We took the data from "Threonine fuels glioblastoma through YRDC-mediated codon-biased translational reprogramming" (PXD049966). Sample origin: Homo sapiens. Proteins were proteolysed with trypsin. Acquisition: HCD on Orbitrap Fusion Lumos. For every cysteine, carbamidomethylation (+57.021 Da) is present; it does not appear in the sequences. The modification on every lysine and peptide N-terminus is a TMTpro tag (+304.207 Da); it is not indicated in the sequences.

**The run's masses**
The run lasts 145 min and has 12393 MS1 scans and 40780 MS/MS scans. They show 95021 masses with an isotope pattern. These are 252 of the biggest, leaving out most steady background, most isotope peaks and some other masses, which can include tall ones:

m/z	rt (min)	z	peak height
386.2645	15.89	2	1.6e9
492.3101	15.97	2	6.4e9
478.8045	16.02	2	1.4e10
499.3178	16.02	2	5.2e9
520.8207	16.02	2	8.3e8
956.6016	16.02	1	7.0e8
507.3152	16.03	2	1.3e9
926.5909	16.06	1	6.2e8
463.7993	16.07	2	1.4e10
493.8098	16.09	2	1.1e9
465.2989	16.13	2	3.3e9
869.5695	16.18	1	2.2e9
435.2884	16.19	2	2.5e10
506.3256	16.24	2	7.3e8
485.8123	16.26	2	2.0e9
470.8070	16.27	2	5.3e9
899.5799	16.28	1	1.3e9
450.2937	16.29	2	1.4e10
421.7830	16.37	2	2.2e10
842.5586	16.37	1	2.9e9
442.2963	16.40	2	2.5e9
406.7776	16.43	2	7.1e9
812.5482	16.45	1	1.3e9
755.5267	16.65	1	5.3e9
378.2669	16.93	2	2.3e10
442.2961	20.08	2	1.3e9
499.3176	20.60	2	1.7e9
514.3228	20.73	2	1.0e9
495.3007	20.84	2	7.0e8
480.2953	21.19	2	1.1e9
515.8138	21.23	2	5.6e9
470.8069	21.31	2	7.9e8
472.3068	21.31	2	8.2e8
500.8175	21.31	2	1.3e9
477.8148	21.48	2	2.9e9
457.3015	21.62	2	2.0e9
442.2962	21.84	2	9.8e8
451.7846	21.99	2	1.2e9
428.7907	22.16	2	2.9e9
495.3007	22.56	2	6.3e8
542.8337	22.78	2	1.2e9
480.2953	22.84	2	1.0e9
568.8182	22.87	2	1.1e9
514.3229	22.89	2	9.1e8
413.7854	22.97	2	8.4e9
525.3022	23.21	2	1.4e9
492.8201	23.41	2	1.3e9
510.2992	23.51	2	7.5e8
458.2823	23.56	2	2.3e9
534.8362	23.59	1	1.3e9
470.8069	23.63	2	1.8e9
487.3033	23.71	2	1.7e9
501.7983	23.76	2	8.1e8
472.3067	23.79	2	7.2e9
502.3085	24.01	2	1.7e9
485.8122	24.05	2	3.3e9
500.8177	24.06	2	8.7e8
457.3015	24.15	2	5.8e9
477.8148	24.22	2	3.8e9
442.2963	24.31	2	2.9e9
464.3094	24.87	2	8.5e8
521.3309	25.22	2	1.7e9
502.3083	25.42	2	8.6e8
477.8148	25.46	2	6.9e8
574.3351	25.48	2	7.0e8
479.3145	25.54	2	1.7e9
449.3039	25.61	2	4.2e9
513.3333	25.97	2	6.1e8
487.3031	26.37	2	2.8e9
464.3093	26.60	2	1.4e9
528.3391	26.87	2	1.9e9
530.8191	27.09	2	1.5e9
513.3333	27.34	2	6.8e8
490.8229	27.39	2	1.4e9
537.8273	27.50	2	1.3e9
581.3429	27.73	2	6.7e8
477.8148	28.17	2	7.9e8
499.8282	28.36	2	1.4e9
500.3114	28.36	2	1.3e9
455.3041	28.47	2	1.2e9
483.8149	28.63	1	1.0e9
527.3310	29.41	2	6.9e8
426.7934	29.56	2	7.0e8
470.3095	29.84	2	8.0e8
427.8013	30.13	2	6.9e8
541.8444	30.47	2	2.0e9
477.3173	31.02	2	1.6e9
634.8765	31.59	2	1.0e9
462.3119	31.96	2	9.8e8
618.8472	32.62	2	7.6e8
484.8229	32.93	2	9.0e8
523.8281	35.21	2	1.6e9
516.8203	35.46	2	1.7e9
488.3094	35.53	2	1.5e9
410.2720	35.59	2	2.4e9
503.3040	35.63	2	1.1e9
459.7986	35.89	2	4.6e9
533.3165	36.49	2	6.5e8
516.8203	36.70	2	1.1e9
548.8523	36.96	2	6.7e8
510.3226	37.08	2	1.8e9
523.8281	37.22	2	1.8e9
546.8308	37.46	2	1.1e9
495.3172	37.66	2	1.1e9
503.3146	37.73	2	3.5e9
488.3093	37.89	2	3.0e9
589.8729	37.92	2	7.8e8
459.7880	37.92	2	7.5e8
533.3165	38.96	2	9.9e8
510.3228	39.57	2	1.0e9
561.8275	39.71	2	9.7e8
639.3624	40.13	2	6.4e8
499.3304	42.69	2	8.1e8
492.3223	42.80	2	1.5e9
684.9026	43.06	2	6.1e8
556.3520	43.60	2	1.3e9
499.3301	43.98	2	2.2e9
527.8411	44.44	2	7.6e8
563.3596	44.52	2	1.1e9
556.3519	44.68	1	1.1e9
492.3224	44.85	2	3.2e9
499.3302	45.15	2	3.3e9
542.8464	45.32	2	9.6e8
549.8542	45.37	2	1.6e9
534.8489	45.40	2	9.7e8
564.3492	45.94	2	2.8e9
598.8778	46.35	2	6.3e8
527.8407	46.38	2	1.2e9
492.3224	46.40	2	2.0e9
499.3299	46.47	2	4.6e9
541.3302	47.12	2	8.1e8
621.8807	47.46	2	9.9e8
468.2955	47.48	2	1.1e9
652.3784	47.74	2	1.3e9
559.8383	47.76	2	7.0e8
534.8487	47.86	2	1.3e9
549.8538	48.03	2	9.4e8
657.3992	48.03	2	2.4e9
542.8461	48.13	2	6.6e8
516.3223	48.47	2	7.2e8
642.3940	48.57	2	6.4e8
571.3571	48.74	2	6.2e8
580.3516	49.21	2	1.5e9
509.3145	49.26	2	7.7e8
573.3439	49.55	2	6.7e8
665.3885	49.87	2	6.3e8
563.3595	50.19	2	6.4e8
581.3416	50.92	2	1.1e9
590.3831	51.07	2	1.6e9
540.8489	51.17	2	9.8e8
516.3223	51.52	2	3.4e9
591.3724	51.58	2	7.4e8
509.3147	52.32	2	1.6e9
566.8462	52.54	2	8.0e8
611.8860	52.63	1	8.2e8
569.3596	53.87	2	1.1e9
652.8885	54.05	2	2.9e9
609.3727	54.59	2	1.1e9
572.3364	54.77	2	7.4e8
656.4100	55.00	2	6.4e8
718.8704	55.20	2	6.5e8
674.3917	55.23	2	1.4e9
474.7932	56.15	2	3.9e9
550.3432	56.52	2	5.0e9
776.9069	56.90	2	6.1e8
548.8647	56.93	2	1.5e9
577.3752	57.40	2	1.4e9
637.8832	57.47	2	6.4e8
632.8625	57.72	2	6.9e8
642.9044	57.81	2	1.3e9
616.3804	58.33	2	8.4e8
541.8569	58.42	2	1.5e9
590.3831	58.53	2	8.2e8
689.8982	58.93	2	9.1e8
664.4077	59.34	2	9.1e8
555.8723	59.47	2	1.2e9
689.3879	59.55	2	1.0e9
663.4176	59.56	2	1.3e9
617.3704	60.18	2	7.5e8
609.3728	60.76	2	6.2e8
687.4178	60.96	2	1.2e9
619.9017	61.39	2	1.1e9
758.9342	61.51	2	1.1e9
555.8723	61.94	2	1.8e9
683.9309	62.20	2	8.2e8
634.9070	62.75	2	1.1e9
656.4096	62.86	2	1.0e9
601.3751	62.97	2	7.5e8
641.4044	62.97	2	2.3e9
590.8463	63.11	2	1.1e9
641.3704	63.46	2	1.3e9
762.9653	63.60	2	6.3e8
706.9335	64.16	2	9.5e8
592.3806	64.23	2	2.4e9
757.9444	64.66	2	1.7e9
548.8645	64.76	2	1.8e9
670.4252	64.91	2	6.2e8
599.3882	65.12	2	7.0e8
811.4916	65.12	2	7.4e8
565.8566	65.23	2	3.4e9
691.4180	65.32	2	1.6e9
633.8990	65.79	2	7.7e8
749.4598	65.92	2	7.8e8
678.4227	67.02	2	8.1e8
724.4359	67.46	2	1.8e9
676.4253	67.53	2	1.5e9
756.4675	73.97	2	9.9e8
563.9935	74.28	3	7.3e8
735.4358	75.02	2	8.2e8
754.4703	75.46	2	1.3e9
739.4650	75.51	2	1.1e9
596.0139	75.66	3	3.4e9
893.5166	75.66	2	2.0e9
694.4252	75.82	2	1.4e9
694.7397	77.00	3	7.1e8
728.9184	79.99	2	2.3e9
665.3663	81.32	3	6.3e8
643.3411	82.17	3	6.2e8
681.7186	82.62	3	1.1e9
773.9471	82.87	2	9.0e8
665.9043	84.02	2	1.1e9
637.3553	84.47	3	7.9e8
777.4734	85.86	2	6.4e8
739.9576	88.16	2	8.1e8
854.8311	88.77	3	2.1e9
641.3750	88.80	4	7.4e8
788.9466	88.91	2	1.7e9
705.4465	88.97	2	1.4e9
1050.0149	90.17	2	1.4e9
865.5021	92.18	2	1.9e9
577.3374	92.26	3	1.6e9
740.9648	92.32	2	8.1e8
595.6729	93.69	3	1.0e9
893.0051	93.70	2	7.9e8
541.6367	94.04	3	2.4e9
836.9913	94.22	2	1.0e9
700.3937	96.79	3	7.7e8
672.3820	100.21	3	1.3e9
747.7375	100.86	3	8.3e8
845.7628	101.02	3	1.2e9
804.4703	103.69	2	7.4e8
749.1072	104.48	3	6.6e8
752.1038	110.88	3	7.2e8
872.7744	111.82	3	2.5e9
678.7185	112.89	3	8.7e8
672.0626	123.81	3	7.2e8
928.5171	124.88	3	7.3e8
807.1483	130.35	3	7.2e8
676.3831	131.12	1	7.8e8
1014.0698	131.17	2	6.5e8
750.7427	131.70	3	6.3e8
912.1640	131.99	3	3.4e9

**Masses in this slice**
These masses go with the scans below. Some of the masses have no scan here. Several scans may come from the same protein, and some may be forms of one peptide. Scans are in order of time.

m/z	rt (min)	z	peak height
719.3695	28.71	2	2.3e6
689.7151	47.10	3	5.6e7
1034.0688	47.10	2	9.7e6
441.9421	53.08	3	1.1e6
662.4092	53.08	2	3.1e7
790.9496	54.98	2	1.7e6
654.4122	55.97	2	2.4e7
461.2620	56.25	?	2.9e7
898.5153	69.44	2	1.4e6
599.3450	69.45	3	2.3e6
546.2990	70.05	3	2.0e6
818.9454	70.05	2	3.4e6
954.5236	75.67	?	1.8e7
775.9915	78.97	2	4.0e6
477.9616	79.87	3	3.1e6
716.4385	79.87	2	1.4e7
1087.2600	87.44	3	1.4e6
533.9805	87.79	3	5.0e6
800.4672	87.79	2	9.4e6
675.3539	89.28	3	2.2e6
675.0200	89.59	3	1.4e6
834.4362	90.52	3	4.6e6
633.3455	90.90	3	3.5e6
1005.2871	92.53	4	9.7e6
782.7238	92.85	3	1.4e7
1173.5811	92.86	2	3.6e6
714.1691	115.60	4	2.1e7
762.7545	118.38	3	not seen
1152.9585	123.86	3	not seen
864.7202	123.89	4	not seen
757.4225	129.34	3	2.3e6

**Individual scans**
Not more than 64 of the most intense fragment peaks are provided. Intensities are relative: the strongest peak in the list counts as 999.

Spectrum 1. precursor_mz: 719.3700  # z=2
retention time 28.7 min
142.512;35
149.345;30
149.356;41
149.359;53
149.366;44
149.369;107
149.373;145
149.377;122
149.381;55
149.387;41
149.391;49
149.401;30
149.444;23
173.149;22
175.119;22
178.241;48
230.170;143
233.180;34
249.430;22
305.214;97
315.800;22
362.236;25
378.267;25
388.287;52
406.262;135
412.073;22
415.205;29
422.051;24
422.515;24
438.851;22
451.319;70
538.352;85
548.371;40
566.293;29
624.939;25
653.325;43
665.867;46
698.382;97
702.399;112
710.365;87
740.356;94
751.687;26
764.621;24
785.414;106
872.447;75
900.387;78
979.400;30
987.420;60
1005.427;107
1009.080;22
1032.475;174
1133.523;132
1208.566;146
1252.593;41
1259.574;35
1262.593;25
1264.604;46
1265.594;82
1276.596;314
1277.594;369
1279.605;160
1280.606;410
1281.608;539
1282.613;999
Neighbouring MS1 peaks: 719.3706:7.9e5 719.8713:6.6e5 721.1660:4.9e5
Assignment: TCSSCSK - high, 99%
Source protein: Zinc finger MYM-type protein 4 (ZMYM4, Q5VZL5)
Marked peaks: 305.214 is cleaved tag; 378.267 is a(1); 406.262 is b(1); 451.319 is y(1); 538.352 is y(2); 566.293 is b(2); 653.325 is b(3); 698.382 is y(3); 710.365 is precursor-H2O^2; 740.356 is b(4); 785.414 is y(4); 872.447 is y(5); 900.387 is b(5); 987.420 is b(6); 1032.475 is y(6)

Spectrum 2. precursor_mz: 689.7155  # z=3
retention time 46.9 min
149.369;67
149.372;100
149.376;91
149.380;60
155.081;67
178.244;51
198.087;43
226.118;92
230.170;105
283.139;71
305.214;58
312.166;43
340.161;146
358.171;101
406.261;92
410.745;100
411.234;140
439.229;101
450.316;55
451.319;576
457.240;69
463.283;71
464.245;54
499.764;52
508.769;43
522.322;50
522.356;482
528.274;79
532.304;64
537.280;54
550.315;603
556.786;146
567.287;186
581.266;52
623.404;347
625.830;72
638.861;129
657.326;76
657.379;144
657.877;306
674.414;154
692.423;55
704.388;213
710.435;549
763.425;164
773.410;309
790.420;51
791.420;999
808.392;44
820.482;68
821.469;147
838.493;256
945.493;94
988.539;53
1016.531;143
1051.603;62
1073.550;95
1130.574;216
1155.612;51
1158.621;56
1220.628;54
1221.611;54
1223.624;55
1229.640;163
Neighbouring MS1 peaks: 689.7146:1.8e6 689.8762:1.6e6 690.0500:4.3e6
Assignment: TGSPGSPGAGGVQSTAK - high, 99%
Source protein: Cytoplasmic dynein 1 light intermediate chain 2 (DYNC1LI2, O43237)
Marked peaks: 155.081 is int. PG; 226.118 is int. PGA; 283.139 is int. PGAG; 305.214 is cleaved tag; 340.161 is int. PGAGG; 406.261 is b(1); 410.745 is y(5)-H2O^2; 411.234 is y(5)-NH3^2; 439.229 is int. PGAGGV; 451.319 is y(1); 463.283 is b(2); 522.322 is a(3); 522.356 is y(2); 532.304 is b(3)-H2O; 550.315 is b(3); 623.404 is y(3); 638.861 is y(11)^2; 692.423 is y(4)-H2O; 704.388 is b(5); 710.435 is y(4); 763.425 is a(6); 773.410 is b(6)-H2O; 791.420 is b(6); 820.482 is y(5)-H2O; 821.469 is y(5)-NH3; 838.493 is y(5); 945.493 is b(8); 988.539 is a(9); 1016.531 is b(9); 1051.603 is y(8); 1073.550 is b(10); 1130.574 is b(11); 1229.640 is b(12)

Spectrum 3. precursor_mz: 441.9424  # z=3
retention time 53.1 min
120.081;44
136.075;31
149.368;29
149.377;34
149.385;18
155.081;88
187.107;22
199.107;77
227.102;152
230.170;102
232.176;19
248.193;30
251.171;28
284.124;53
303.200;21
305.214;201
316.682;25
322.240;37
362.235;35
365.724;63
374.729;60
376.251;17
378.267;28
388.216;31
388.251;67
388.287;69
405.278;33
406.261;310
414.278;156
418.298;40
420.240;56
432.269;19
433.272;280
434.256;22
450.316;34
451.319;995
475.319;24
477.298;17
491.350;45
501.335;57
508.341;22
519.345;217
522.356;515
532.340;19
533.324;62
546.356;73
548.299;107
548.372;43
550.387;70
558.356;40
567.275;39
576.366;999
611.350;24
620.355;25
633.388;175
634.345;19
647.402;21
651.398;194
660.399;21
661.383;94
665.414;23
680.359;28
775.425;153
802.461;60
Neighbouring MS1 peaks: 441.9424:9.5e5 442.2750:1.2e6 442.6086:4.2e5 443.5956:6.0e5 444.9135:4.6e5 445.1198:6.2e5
Assignment: TLGPEAK - high, 99%
Source protein: RAC-alpha serine/threonine-protein kinase (AKT1, P31749)
Marked peaks: 155.081 is int. GP; 199.107 is int. PE-CO; 227.102 is int. PE; 284.124 is int. GPE; 305.214 is cleaved tag; 365.724 is y(4)-H2O^2; 374.729 is y(4)^2; 378.267 is a(1); 406.261 is b(1); 451.319 is y(1); 491.350 is a(2); 501.335 is b(2)-H2O; 519.345 is b(2); 522.356 is y(2); 548.372 is a(3); 558.356 is b(3)-H2O; 576.366 is b(3); 633.388 is y(3)-H2O; 651.398 is y(3); 802.461 is b(5)

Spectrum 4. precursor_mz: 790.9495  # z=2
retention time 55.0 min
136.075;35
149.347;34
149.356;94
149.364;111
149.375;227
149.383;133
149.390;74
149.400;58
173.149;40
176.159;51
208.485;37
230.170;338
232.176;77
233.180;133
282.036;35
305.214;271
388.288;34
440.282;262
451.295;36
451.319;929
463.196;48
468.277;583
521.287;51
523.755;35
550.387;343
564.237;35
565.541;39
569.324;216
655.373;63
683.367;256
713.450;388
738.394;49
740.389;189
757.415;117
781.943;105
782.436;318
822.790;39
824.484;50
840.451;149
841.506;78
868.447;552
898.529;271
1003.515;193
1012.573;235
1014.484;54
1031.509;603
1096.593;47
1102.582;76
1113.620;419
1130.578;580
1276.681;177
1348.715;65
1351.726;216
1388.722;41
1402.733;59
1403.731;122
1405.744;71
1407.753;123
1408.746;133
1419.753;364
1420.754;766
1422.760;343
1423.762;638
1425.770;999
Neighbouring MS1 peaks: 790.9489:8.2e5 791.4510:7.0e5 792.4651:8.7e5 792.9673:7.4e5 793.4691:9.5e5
Assignment: YTNGQYVK - high, 99%
Source protein: FK506-binding protein 15 (FKBP15, Q5T1M5)
Marked peaks: 136.075 is immonium Y; 305.214 is cleaved tag; 440.282 is a(1); 451.319 is y(1); 463.196 is int. NGQY; 468.277 is b(1); 550.387 is y(2); 569.324 is b(2); 655.373 is a(3); 683.367 is b(3); 713.450 is y(3); 740.389 is b(4); 781.943 is precursor-H2O^2; 782.436 is precursor-NH3^2; 824.484 is y(4)-NH3; 840.451 is a(5); 841.506 is y(4); 868.447 is b(5); 898.529 is y(5); 1003.515 is a(6); 1012.573 is y(6); 1014.484 is b(6)-NH3; 1031.509 is b(6); 1096.593 is y(7)-NH3; 1102.582 is a(7); 1113.620 is y(7); 1130.578 is b(7)

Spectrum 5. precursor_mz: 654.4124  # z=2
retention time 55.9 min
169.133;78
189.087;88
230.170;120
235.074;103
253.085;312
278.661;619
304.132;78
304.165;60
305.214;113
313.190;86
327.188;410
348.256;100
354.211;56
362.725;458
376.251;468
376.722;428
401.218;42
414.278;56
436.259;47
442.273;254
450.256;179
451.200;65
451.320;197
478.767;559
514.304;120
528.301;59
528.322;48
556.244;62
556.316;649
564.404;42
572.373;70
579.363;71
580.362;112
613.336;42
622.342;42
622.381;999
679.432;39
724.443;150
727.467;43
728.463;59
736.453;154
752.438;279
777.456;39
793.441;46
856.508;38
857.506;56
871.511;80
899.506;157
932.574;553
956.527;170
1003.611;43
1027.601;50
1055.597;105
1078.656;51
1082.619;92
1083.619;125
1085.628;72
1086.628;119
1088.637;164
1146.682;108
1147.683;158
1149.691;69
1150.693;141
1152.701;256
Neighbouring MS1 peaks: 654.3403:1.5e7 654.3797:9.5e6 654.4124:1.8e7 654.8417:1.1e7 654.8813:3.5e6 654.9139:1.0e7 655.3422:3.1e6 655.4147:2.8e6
Assignment: APVGVEK - high, 98%
Source protein: Cytoplasmic dynein 1 light intermediate chain 2 (DYNC1LI2, O43237)
Marked peaks: 305.214 is cleaved tag; 348.256 is a(1); 376.251 is b(1); 451.320 is y(1); 572.373 is b(3); 580.362 is y(2); 679.432 is y(3); 728.463 is b(5); 736.453 is y(4); 857.506 is b(6); 932.574 is y(6)
Probably co-isolated: HNPVFGVM(ox)S [z=2] - 253.085 is y(2); 556.244 is y(5); 556.316 is b(2); 752.438 is b(4); 899.506 is b(5); 956.527 is b(6); 1055.597 is b(7)

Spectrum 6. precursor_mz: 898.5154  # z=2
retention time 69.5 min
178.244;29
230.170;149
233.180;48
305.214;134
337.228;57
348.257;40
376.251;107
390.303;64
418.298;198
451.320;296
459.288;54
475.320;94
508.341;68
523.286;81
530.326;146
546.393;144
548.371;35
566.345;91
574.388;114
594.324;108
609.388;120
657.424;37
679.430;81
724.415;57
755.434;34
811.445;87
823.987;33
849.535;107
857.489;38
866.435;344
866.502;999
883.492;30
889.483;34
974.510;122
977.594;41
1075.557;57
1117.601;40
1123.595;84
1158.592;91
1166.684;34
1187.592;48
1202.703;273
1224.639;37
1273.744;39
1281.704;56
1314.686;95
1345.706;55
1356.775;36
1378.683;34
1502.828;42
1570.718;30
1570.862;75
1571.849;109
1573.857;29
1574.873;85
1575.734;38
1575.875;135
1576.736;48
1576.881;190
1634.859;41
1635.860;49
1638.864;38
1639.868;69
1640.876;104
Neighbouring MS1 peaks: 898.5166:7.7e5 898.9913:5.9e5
Assignment: AM(ox)APQQGLLDK - high, 99%
Source protein: Zinc finger MYM-type protein 4 (ZMYM4, Q5VZL5)
Marked peaks: 305.214 is cleaved tag; 348.257 is a(1); 376.251 is b(1); 451.320 is y(1); 459.288 is b(2)-CH4SO; 523.286 is b(2); 530.326 is b(3)-CH4SO; 566.345 is y(2); 594.324 is b(3); 679.430 is y(3); 755.434 is b(5)-CH4SO; 849.535 is y(5); 883.492 is b(6)-CH4SO; 977.594 is y(6); 1117.601 is b(8); 1166.684 is b(9)-CH4SO; 1202.703 is y(8); 1273.744 is y(9); 1281.704 is b(10)-CH4SO; 1345.706 is b(10); 1356.775 is y(10)-CH4SO
Probably co-isolated: LGVM(ox)TYSDTGK [z=2] - 475.320 is b(2); 508.341 is y(2); 574.388 is b(3); 609.388 is y(3); 724.415 is y(4); 811.445 is y(5); 974.510 is y(6); 1075.557 is y(7); 1187.592 is b(8); 1378.683 is y(10)

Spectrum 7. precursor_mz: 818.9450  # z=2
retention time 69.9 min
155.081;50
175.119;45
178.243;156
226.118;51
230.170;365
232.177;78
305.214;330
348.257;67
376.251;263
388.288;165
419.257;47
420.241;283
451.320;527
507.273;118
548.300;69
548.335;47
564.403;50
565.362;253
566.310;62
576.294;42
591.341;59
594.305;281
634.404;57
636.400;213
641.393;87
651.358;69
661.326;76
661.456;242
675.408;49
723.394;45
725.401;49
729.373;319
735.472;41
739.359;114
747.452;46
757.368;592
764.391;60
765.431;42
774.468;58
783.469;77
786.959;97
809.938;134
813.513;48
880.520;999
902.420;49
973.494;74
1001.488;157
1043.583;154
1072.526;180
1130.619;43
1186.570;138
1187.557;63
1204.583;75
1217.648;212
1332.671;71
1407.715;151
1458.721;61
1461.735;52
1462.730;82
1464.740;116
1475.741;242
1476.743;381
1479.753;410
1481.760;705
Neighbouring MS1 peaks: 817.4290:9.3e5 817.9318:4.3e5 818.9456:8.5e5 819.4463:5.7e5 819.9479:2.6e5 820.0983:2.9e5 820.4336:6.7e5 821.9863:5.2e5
Assignment: DSSYPFANK - high, 99%
Source protein: Zinc finger MYM-type protein 4 (ZMYM4, Q5VZL5)
Marked peaks: 305.214 is cleaved tag; 420.241 is b(1); 451.320 is y(1); 507.273 is b(2); 548.335 is y(2)-NH3; 565.362 is y(2); 566.310 is a(3); 576.294 is b(3)-H2O; 594.305 is b(3); 636.400 is y(3); 729.373 is a(4); 739.359 is b(4)-H2O; 757.368 is b(4); 783.469 is y(4); 809.938 is precursor-H2O^2; 880.520 is y(5); 973.494 is a(6); 1001.488 is b(6); 1043.583 is y(6); 1072.526 is b(7); 1130.619 is y(7); 1186.570 is b(8); 1217.648 is y(8)

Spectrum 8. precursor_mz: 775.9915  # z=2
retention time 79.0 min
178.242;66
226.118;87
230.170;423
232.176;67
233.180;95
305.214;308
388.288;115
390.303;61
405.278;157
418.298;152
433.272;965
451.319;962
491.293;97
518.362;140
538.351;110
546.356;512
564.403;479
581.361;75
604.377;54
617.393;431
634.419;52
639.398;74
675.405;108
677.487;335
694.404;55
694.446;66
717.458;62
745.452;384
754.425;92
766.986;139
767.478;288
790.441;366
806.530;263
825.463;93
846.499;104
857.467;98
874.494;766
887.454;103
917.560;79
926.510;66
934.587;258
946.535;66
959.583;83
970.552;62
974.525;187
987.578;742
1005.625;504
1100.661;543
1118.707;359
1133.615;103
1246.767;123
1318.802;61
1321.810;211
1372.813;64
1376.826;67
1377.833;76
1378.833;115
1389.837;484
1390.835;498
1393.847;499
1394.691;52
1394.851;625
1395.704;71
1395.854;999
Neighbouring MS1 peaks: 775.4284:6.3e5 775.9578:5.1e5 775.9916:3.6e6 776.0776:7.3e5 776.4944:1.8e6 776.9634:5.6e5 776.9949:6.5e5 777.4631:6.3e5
Assignment: QIAQEIIK - high, 99%
Source protein: Kinase suppressor of Ras 1 (KSR1, Q8IVT5)
Marked peaks: 305.214 is cleaved tag; 405.278 is a(1); 433.272 is b(1); 451.319 is y(1); 518.362 is a(2); 546.356 is b(2); 564.403 is y(2); 617.393 is b(3); 677.487 is y(3); 717.458 is a(4); 745.452 is b(4); 766.986 is precursor-H2O^2; 767.478 is precursor-NH3^2; 806.530 is y(4); 846.499 is a(5); 857.467 is b(5)-NH3; 874.494 is b(5); 917.560 is y(5)-NH3; 934.587 is y(5); 959.583 is a(6); 970.552 is b(6)-NH3; 987.578 is b(6); 1005.625 is y(6); 1100.661 is b(7); 1118.707 is y(7)

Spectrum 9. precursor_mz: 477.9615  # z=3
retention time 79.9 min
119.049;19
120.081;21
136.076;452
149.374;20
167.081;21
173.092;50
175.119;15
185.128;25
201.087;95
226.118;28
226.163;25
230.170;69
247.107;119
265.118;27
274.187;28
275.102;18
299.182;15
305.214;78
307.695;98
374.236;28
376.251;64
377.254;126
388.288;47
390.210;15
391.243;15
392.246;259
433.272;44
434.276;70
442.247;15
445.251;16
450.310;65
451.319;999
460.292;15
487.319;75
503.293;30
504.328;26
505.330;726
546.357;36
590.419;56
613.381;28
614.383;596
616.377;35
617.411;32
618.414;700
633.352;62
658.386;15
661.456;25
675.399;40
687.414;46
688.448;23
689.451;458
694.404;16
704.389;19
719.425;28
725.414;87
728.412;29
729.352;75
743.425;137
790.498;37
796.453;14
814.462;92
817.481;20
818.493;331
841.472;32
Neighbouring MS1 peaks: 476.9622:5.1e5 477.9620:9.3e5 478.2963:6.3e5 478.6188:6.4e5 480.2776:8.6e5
Assignment: SILAEYK - high, 99%
Source protein: Developmentally-regulated GTP-binding protein 1 (DRG1, Q9Y295)
Marked peaks: 136.076 is immonium Y; 173.092 is int. AE-CO; 185.128 is int. LA; 201.087 is int. AE; 226.163 is y(1)^2; 299.182 is y(2)-NH3^2; 305.214 is cleaved tag; 307.695 is y(2)^2; 392.246 is b(1); 451.319 is y(1); 487.319 is b(2)-H2O; 505.330 is b(2); 590.419 is a(3); 614.383 is y(2); 618.414 is b(3); 661.456 is a(4); 689.451 is b(4); 725.414 is y(3)-H2O; 743.425 is y(3); 790.498 is a(5); 796.453 is y(4)-H2O; 814.462 is y(4); 818.493 is b(5)

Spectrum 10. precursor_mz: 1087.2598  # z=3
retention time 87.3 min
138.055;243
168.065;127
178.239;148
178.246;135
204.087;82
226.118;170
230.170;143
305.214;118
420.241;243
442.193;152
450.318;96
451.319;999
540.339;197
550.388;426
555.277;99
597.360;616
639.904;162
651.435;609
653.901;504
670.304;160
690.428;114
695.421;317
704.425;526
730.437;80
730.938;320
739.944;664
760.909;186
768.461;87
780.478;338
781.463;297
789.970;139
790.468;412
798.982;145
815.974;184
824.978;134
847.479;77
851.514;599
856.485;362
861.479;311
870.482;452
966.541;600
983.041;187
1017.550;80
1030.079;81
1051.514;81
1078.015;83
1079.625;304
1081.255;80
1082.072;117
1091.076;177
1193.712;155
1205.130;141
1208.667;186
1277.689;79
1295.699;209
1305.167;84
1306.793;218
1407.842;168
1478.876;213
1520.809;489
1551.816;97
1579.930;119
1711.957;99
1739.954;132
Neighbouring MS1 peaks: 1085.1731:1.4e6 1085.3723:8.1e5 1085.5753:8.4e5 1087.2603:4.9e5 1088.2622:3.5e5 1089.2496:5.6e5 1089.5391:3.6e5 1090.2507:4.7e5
Assignment: DKGGINLTATCPQSELDAETVK - high, 99%
Source protein: Developmentally-regulated GTP-binding protein 1 (DRG1, Q9Y295)
Marked peaks: 226.118 is int. PQ; 305.214 is cleaved tag; 420.241 is b(1); 442.193 is int. PQSE; 451.319 is y(1); 540.339 is b(5)^2; 550.388 is y(2); 555.277 is int. PQSEL; 597.360 is b(6)^2; 651.435 is y(3); 653.901 is b(7)^2; 670.304 is int. PQSELD; 695.421 is b(8)-H2O^2; 704.425 is b(8)^2; 730.938 is b(9)-H2O^2; 739.944 is b(9)^2; 760.909 is y(11)^2; 780.478 is y(4); 781.463 is b(10)-H2O^2; 790.468 is b(10)^2; 851.514 is y(5); 861.479 is b(11)-H2O^2; 870.482 is b(11)^2; 966.541 is y(6); 983.041 is b(13)^2; 1017.550 is b(14)-H2O^2; 1079.625 is y(7); 1081.255 is precursor-H2O^3; 1082.072 is b(15)-H2O^2; 1091.076 is b(15)^2; 1193.712 is b(6); 1205.130 is b(17)^2; 1208.667 is y(8); 1277.689 is y(9)-H2O; 1295.699 is y(9); 1305.167 is b(19)^2; 1306.793 is b(7); 1407.842 is b(8); 1478.876 is b(9); 1520.809 is y(11); 1579.930 is b(10); 1711.957 is a(11); 1739.954 is b(11)

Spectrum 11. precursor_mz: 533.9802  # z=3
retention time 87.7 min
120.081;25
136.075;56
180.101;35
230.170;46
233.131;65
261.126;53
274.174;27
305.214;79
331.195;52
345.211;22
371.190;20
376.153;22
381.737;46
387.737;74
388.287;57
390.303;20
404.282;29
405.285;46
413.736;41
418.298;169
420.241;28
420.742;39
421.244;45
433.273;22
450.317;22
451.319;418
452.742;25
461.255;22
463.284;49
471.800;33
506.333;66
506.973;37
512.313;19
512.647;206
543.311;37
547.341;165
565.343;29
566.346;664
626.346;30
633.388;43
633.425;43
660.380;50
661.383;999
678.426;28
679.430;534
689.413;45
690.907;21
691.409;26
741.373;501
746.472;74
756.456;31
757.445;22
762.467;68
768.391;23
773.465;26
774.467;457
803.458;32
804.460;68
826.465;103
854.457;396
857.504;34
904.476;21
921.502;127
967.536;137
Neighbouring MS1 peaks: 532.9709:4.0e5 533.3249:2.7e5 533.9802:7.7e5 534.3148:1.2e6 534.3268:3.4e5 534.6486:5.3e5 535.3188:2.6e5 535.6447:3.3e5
Assignment: LENLM(ox)LDK - high, 99%
Source protein: RAC-alpha serine/threonine-protein kinase (AKT1, P31749) (or a close relative)
Marked peaks: 233.131 is int. LM(ox)-CO; 261.126 is int. LM(ox); 305.214 is cleaved tag; 376.153 is int. M(ox)LD; 381.737 is y(4)-CH4SO^2; 390.303 is a(1); 413.736 is y(4)^2; 418.298 is b(1); 451.319 is y(1); 512.647 is precursor-CH4SO^3; 547.341 is b(2); 566.346 is y(2); 633.388 is a(3); 661.383 is b(3); 679.430 is y(3); 746.472 is a(4); 756.456 is b(4)-H2O; 757.445 is b(4)-NH3; 762.467 is y(4)-CH4SO; 774.467 is b(4); 826.465 is y(4); 857.504 is b(5)-CH4SO; 904.476 is b(5)-NH3; 921.502 is b(5)

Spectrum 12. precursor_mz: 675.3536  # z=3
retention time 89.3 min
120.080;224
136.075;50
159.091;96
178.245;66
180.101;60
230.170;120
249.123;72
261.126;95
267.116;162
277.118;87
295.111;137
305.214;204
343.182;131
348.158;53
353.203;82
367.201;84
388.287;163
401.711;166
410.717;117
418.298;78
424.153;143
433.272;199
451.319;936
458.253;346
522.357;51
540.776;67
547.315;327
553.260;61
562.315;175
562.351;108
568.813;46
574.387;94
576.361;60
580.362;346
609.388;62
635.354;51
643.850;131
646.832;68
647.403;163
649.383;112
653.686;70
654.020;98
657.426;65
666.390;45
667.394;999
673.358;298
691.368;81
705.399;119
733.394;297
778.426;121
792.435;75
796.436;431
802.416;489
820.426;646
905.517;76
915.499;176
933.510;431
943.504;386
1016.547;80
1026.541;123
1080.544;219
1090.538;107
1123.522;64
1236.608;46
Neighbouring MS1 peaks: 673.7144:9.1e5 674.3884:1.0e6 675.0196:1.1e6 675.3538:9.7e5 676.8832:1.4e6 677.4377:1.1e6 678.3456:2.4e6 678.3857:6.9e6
Assignment: QNWSIM(ox)FESEK with an M+1 precursor - high, 99%
Source protein: FK506-binding protein 15 (FKBP15, Q5T1M5)
Marked peaks: 120.080 is immonium F; 159.091 is immonium W; 249.123 is int. FE-CO; 261.126 is int. IM(ox); 267.116 is int. M(ox)F-CO; 277.118 is int. FE; 295.111 is int. M(ox)F; 305.214 is cleaved tag; 348.158 is int. SIM(ox); 424.153 is int. M(ox)FE; 433.272 is b(1); 451.319 is y(1); 547.315 is b(2); 562.351 is y(2)-H2O; 580.362 is y(2); 649.383 is y(3)-H2O; 653.686 is precursor-CH4SO^3; 654.020 is precursor-CH4SO^3 13C; 667.394 is y(3); 705.399 is a(3); 733.394 is b(3); 778.426 is y(4)-H2O; 792.435 is a(4); 796.436 is y(4); 802.416 is b(4)-H2O; 820.426 is b(4); 905.517 is a(5); 915.499 is b(5)-H2O; 933.510 is b(5); 943.504 is y(5); 1016.547 is b(6)-CH4SO; 1026.541 is y(6)-CH4SO; 1080.544 is b(6); 1090.538 is y(6)

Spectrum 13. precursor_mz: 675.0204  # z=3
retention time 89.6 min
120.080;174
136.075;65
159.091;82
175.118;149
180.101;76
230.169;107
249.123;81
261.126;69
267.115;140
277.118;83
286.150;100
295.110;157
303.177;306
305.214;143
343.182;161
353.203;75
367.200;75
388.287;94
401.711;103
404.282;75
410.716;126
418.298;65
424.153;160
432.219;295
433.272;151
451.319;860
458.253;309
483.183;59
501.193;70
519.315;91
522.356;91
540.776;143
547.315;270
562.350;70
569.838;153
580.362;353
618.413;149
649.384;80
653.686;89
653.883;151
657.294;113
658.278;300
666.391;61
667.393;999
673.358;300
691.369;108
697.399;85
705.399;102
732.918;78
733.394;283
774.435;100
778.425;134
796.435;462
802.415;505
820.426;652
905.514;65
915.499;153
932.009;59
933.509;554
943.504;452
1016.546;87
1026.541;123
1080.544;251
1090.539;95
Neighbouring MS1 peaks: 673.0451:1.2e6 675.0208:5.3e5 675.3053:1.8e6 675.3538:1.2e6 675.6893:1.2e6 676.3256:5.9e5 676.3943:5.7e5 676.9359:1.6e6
Assignment: QNWSIM(ox)FESEK - high, 99%
Source protein: FK506-binding protein 15 (FKBP15, Q5T1M5)
Marked peaks: 120.080 is immonium F; 159.091 is immonium W; 249.123 is int. FE-CO; 261.126 is int. IM(ox); 267.115 is int. M(ox)F-CO; 277.118 is int. FE; 295.110 is int. M(ox)F; 305.214 is cleaved tag; 424.153 is int. M(ox)FE; 433.272 is b(1); 451.319 is y(1); 519.315 is a(2); 547.315 is b(2); 562.350 is y(2)-H2O; 580.362 is y(2); 649.384 is y(3)-H2O; 653.686 is precursor-CH4SO^3; 667.393 is y(3); 705.399 is a(3); 733.394 is b(3); 778.425 is y(4)-H2O; 796.435 is y(4); 802.415 is b(4)-H2O; 820.426 is b(4); 905.514 is a(5); 915.499 is b(5)-H2O; 933.509 is b(5); 943.504 is y(5); 1016.546 is b(6)-CH4SO; 1026.541 is y(6)-CH4SO; 1080.544 is b(6); 1090.539 is y(6)

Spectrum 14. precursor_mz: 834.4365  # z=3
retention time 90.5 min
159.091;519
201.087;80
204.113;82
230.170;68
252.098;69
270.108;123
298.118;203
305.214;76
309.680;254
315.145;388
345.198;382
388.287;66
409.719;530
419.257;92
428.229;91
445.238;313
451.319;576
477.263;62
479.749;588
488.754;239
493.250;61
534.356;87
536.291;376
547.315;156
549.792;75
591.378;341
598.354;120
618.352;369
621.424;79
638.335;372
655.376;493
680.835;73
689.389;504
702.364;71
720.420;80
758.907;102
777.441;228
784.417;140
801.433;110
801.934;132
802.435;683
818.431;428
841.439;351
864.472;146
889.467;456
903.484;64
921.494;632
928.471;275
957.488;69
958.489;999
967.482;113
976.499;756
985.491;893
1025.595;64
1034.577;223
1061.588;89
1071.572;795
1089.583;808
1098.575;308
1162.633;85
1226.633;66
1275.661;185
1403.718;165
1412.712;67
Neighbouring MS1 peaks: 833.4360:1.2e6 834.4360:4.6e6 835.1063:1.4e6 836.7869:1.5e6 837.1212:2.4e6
Assignment: NQAAEASIWQIGSGEGM(ox)K - high, 99%
Source protein: Kinase suppressor of Ras 1 (KSR1, Q8IVT5)
Marked peaks: 159.091 is immonium W; 201.087 is int. AE; 305.214 is cleaved tag; 315.145 is int. WQ; 419.257 is b(1); 428.229 is int. IWQ; 451.319 is y(1); 493.250 is y(7)^2; 534.356 is y(2)-CH4SO; 547.315 is b(2); 549.792 is y(8)^2; 591.378 is y(3)-CH4SO; 598.354 is y(2); 618.352 is b(3); 655.376 is y(3); 689.389 is b(4); 720.420 is y(4)-CH4SO; 777.441 is y(5)-CH4SO; 784.417 is y(4); 818.431 is b(5); 841.439 is y(5); 864.472 is y(6)-CH4SO; 889.467 is b(6); 921.494 is y(7)-CH4SO; 928.471 is y(6); 958.489 is b(7)-H2O; 967.482 is y(7)-H2O; 976.499 is b(7); 985.491 is y(7); 1034.577 is y(8)-CH4SO; 1061.588 is a(8); 1071.572 is b(8)-H2O; 1089.583 is b(8); 1098.575 is y(8); 1162.633 is y(9)-CH4SO; 1226.633 is y(9); 1275.661 is b(9); 1403.718 is b(10); 1412.712 is y(10)

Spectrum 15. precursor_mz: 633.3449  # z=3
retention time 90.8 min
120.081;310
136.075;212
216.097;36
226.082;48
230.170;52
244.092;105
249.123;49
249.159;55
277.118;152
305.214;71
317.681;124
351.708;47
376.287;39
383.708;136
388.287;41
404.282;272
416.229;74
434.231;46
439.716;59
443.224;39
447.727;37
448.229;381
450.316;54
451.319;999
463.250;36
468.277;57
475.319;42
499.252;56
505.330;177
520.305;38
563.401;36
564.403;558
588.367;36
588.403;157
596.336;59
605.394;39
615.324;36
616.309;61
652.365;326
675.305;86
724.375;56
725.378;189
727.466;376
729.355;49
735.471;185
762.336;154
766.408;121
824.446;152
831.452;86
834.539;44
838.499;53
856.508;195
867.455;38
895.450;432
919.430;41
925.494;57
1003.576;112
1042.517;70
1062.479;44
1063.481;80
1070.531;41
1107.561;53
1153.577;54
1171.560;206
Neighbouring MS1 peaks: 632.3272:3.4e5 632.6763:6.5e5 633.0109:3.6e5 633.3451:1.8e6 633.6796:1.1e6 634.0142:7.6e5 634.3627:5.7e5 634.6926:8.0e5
Assignment: VTM(ox)NEFEYLK - high, 99%
Source protein: RAC-alpha serine/threonine-protein kinase (AKT1, P31749)
Marked peaks: 120.081 is immonium F; 136.075 is immonium Y; 216.097 is int. NE-CO; 226.082 is int. NE-H2O; 244.092 is int. NE; 249.123 is int. EF-CO; 277.118 is int. EF; 305.214 is cleaved tag; 376.287 is a(1); 404.282 is b(1); 451.319 is y(1); 505.330 is b(2); 564.403 is y(2); 588.367 is b(3)-CH4SO; 615.324 is y(7)-NH3^2; 652.365 is b(3); 727.466 is y(3); 766.408 is b(4); 831.452 is b(5)-CH4SO; 838.499 is y(4)-H2O; 856.508 is y(4); 867.455 is a(5); 895.450 is b(5); 1003.576 is y(5); 1042.517 is b(6); 1107.561 is b(7)-CH4SO; 1171.560 is b(7)

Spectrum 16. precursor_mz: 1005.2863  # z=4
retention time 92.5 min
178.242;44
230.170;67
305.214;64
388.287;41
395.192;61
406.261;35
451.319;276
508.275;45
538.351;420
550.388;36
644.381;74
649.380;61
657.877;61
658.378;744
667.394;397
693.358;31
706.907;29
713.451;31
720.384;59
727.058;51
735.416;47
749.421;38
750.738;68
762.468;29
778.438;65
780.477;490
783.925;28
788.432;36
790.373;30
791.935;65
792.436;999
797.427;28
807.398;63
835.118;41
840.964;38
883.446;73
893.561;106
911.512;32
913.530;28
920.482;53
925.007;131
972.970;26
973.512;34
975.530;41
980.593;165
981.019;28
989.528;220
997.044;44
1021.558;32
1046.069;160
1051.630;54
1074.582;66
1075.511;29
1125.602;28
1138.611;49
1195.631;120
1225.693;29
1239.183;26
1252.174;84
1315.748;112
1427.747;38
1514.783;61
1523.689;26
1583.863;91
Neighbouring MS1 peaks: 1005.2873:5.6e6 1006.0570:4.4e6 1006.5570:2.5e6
Assignment: TLTSQDDKPLNYGHALLPGEGAAM(ox)AEYVK - fairly high, 90%
Source protein: NF-kappa-B-activating protein (NKAP, Q8N5F7)
Marked peaks: 305.214 is cleaved tag; 406.261 is b(1); 451.319 is y(1); 550.388 is y(2); 713.451 is y(3); 727.058 is b(14)^3; 749.421 is b(8)^2; 750.738 is b(15)^3; 788.432 is b(16)^3; 911.512 is b(11)^2; 913.530 is y(5); 1021.558 is b(13)^2; 1125.602 is b(15)^2

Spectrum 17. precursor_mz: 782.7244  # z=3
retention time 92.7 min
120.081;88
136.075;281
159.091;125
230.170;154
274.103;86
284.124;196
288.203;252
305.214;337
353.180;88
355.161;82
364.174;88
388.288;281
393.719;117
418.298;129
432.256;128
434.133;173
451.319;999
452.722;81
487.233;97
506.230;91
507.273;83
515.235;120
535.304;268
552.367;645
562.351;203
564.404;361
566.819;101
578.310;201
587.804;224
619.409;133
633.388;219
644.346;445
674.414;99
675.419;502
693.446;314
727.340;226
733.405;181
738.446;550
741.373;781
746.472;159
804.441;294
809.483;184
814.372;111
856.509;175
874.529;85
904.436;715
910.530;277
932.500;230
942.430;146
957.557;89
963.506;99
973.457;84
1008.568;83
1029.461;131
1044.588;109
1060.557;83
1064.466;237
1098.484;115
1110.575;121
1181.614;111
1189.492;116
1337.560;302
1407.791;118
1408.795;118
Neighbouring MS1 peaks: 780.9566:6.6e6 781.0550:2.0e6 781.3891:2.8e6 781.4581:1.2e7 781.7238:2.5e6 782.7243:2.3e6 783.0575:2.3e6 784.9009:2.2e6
Assignment: DFCSQSCLSTYELK - high, 99%
Source protein: Zinc finger MYM-type protein 4 (ZMYM4, Q5VZL5)
Marked peaks: 120.081 is immonium F; 136.075 is immonium Y; 305.214 is cleaved tag; 451.319 is y(1); 564.404 is y(2); 693.446 is y(3); 727.340 is b(3); 814.372 is b(4); 856.509 is y(4); 942.430 is b(5); 957.557 is y(5); 1029.461 is b(6); 1044.588 is y(6); 1189.492 is b(7)
Probably co-isolated: SDAYYCTGDVTAWTK [z=3] - 507.273 is b(2); 552.367 is y(2); 578.310 is b(3); 738.446 is y(3); 741.373 is b(4); 809.483 is y(4); 904.436 is b(5); 910.530 is y(5); 1064.466 is b(6); 1337.560 is b(9)

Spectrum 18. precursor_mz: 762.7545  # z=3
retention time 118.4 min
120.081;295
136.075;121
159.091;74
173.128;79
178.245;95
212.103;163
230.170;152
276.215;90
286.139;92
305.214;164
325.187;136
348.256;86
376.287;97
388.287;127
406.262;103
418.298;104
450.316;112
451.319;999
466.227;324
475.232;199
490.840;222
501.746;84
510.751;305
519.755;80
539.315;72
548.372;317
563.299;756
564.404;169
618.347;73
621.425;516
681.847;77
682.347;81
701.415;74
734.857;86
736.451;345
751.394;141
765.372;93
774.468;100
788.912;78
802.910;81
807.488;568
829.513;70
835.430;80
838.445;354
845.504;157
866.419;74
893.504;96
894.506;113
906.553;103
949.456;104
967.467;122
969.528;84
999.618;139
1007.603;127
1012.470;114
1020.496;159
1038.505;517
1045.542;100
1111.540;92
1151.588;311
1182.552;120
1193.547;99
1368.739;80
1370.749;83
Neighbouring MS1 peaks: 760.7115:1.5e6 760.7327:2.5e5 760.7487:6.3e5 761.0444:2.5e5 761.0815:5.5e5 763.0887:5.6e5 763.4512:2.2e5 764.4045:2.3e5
Assignment: EEW(ox)TTAIQTVADGLK - fairly high, 90%
Source protein: RAC-alpha serine/threonine-protein kinase (AKT1, P31749)
Marked peaks: 159.091 is immonium W; 286.139 is int. VAD; 305.214 is cleaved tag; 406.262 is a(1); 451.319 is y(1); 563.299 is b(2); 564.404 is y(2); 621.425 is y(3); 736.451 is y(4); 765.372 is b(3); 807.488 is y(5); 866.419 is b(4); 906.553 is y(6); 949.456 is b(5)-H2O; 967.467 is b(5); 1007.603 is y(7); 1020.496 is b(6)-H2O; 1038.505 is b(6); 1151.588 is b(7)

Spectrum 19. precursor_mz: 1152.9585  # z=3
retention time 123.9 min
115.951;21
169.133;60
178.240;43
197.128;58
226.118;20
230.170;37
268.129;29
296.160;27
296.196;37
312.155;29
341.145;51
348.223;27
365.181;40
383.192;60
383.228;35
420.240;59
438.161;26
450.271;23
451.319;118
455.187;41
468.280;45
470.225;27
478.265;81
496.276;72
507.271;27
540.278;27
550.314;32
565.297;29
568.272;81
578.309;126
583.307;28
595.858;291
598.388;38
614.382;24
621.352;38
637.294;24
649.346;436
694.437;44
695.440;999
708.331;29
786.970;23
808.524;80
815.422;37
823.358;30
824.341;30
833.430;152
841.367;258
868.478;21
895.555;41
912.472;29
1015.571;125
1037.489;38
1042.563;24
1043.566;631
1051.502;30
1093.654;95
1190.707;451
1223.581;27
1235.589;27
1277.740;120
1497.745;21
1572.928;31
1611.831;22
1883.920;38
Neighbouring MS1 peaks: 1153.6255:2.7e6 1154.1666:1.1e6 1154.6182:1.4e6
Assignment: DSAAPSPIPGADNLSADPVVSPPTSIPFK with an M+1 precursor - high, 99%
Source protein: FK506-binding protein 15 (FKBP15, Q5T1M5)
Marked peaks: 169.133 is int. PV-CO; 197.128 is int. PV; 226.118 is int. PGA; 296.160 is int. PPT; 296.196 is int. PVV; 312.155 is int. DPV; 341.145 is int. PGAD; 348.223 is y(3)^2; 383.192 is int. ADPV; 383.228 is int. PVVS; 420.240 is b(1); 451.319 is y(1); 455.187 is int. PGADN; 496.276 is int. PPTSI; 507.271 is b(2); 550.314 is a(3); 568.272 is int. PGADNL; 578.309 is b(3); 595.858 is y(8)^2; 598.388 is y(2); 621.352 is a(4); 649.346 is b(4); 695.440 is y(3); 786.970 is y(12)^2; 808.524 is y(4); 815.422 is b(6)-H2O; 833.430 is b(6); 895.555 is y(5); 912.472 is b(7)-H2O; 1015.571 is a(8); 1043.566 is b(8); 1093.654 is y(7); 1190.707 is y(8); 1277.740 is y(9); 1497.745 is b(13); 1572.928 is y(12); 1883.920 is b(17)

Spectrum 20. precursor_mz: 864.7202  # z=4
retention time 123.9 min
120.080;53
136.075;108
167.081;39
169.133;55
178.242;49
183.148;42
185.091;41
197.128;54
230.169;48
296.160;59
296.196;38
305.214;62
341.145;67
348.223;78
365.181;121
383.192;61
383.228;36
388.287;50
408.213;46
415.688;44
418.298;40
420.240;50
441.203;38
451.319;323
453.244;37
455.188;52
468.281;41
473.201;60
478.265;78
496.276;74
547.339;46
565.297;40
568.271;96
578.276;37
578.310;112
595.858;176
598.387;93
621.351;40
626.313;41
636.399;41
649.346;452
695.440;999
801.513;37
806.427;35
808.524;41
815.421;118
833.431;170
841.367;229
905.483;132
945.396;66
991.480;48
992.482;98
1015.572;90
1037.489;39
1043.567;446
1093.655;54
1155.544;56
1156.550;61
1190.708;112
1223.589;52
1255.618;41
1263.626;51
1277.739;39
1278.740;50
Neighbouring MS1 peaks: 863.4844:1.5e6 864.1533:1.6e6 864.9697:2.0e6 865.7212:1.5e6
Assignment: DSAAPSPIPGADNLSADPVVSPPTSIPFK - fairly high, 90%
Source protein: FK506-binding protein 15 (FKBP15, Q5T1M5)
Marked peaks: 120.080 is immonium F; 167.081 is int. PS-H2O; 169.133 is int. PV-CO; 185.091 is int. PS; 197.128 is int. PV; 296.160 is int. PPT; 296.196 is int. PVV; 305.214 is cleaved tag; 341.145 is int. PGAD; 348.223 is y(3)^2; 383.192 is int. ADPV; 383.228 is int. PVVS; 420.240 is b(1); 451.319 is y(1); 455.188 is int. PGADN; 496.276 is int. PPTSI; 568.271 is int. PGADNL; 578.310 is b(3); 595.858 is y(8)^2; 598.387 is y(2); 621.351 is a(4); 649.346 is b(4); 695.440 is y(3); 808.524 is y(4); 815.421 is b(6)-H2O; 833.431 is b(6); 1015.572 is a(8); 1043.567 is b(8); 1093.655 is y(7); 1190.708 is y(8); 1277.739 is y(9); 1278.740 is y(9) 13C

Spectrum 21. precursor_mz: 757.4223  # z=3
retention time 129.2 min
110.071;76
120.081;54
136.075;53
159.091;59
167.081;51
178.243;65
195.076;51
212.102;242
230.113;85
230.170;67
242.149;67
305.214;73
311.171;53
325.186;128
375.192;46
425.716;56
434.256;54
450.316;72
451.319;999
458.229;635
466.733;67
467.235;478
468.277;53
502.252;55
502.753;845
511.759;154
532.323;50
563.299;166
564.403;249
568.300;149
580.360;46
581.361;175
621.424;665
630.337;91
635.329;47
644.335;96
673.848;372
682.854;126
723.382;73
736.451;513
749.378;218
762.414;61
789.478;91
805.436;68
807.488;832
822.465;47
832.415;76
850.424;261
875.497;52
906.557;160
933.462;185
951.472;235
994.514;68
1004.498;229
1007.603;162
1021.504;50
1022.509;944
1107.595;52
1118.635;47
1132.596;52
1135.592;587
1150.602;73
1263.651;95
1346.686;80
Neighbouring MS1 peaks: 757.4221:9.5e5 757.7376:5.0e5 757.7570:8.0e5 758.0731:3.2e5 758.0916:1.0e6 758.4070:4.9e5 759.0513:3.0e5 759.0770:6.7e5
Against scan 18, this peptide measures about 16.00 Da lighter. Shared peaks include scan 18's b(2), y(1), y(2), y(3), y(4), y(5), y(6) and y(7). Moved by the same mass: scan 18's b(3) to 749.378, b(4) to 850.424, b(5) to 951.472, b(6) to 1022.509, b(7) to 1135.592.
Assignment: EEWTTAIQTVADGLK - high, 99%
Source protein: RAC-alpha serine/threonine-protein kinase (AKT1, P31749)
Marked peaks: 159.091 is immonium W; 212.102 is int. QT-H2O; 230.113 is int. QT; 242.149 is int. IQ; 305.214 is cleaved tag; 434.256 is b(1); 451.319 is y(1); 563.299 is b(2); 564.403 is y(2); 621.424 is y(3); 736.451 is y(4); 749.378 is b(3); 789.478 is y(5)-H2O; 807.488 is y(5); 832.415 is b(4)-H2O; 850.424 is b(4); 906.557 is y(6); 933.462 is b(5)-H2O; 951.472 is b(5); 994.514 is a(6); 1004.498 is b(6)-H2O; 1007.603 is y(7); 1022.509 is b(6); 1107.595 is a(7); 1118.635 is y(8)-NH3; 1135.592 is b(7); 1263.651 is b(8); 1346.686 is b(9)-H2O

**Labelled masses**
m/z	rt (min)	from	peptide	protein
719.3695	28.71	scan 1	TCSSCSK	ZMYM4
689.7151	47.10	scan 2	TGSPGSPGAGGVQSTAK	DYNC1LI2
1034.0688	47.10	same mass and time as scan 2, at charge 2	TGSPGSPGAGGVQSTAK	DYNC1LI2
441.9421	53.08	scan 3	TLGPEAK	AKT1
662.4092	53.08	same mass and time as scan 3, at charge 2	TLGPEAK	AKT1
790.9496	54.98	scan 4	YTNGQYVK	FKBP15
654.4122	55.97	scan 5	APVGVEK	DYNC1LI2
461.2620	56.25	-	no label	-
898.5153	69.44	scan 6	AM(ox)APQQGLLDK	ZMYM4
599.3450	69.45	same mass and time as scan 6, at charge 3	AM(ox)APQQGLLDK	ZMYM4
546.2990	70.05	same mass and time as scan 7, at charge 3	DSSYPFANK	ZMYM4
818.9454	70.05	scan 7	DSSYPFANK	ZMYM4
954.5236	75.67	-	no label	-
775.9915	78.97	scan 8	QIAQEIIK	KSR1
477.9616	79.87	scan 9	SILAEYK	DRG1
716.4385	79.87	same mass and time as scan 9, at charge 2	SILAEYK	DRG1
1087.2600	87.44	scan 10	DKGGINLTATCPQSELDAETVK	DRG1
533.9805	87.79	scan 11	LENLM(ox)LDK	AKT1 (or a close relative)
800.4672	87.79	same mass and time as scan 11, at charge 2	LENLM(ox)LDK	AKT1 (or a close relative)
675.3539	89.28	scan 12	QNWSIM(ox)FESEK with an M+1 precursor	FKBP15
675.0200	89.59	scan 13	QNWSIM(ox)FESEK	FKBP15
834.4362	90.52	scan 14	NQAAEASIWQIGSGEGM(ox)K	KSR1
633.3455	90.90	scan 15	VTM(ox)NEFEYLK	AKT1
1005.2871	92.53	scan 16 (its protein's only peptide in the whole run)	TLTSQDDKPLNYGHALLPGEGAAM(ox)AEYVK	NKAP (rests on one peptide)
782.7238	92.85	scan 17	DFCSQSCLSTYELK	ZMYM4
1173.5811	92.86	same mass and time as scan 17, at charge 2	DFCSQSCLSTYELK	ZMYM4
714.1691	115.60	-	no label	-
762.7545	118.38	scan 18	EEW(ox)TTAIQTVADGLK	AKT1
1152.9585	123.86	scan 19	DSAAPSPIPGADNLSADPVVSPPTSIPFK with an M+1 precursor	FKBP15
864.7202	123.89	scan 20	DSAAPSPIPGADNLSADPVVSPPTSIPFK	FKBP15
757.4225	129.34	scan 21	EEWTTAIQTVADGLK	AKT1

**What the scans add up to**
- Scans 1, 6, 7 and 17: 4 peptides of Zinc finger MYM-type protein 4 (ZMYM4, Q5VZL5). These scans cover residues 224-232, 261-271, 388-394 and 415-428 of its 1548 residues.
- Scans 2 and 5: 2 peptides of Cytoplasmic dynein 1 light intermediate chain 2 (DYNC1LI2, O43237). These scans cover residues 2-8 and 441-457 of its 492 residues.
- Scans 3, 11, 15, 18 and 21: 4 peptides of RAC-alpha serine/threonine-protein kinase (AKT1, P31749). These scans cover residues 97-111, 145-154, 277-284 and 371-377 of its 480 residues. 1 of the peptides could also come from a close relative.
- Scans 4, 12, 13, 19 and 20: 3 peptides of FK506-binding protein 15 (FKBP15, Q5T1M5). These scans cover residues 85-92, 148-158 and 306-334 of its 1219 residues.
- Scans 8 and 14: 2 peptides of Kinase suppressor of Ras 1 (KSR1, Q8IVT5). These scans cover residues 712-719 and 823-840 of its 923 residues.
- Scans 9 and 10: 2 peptides of Developmentally-regulated GTP-binding protein 1 (DRG1, Q9Y295). These scans cover residues 185-213 of its 367 residues.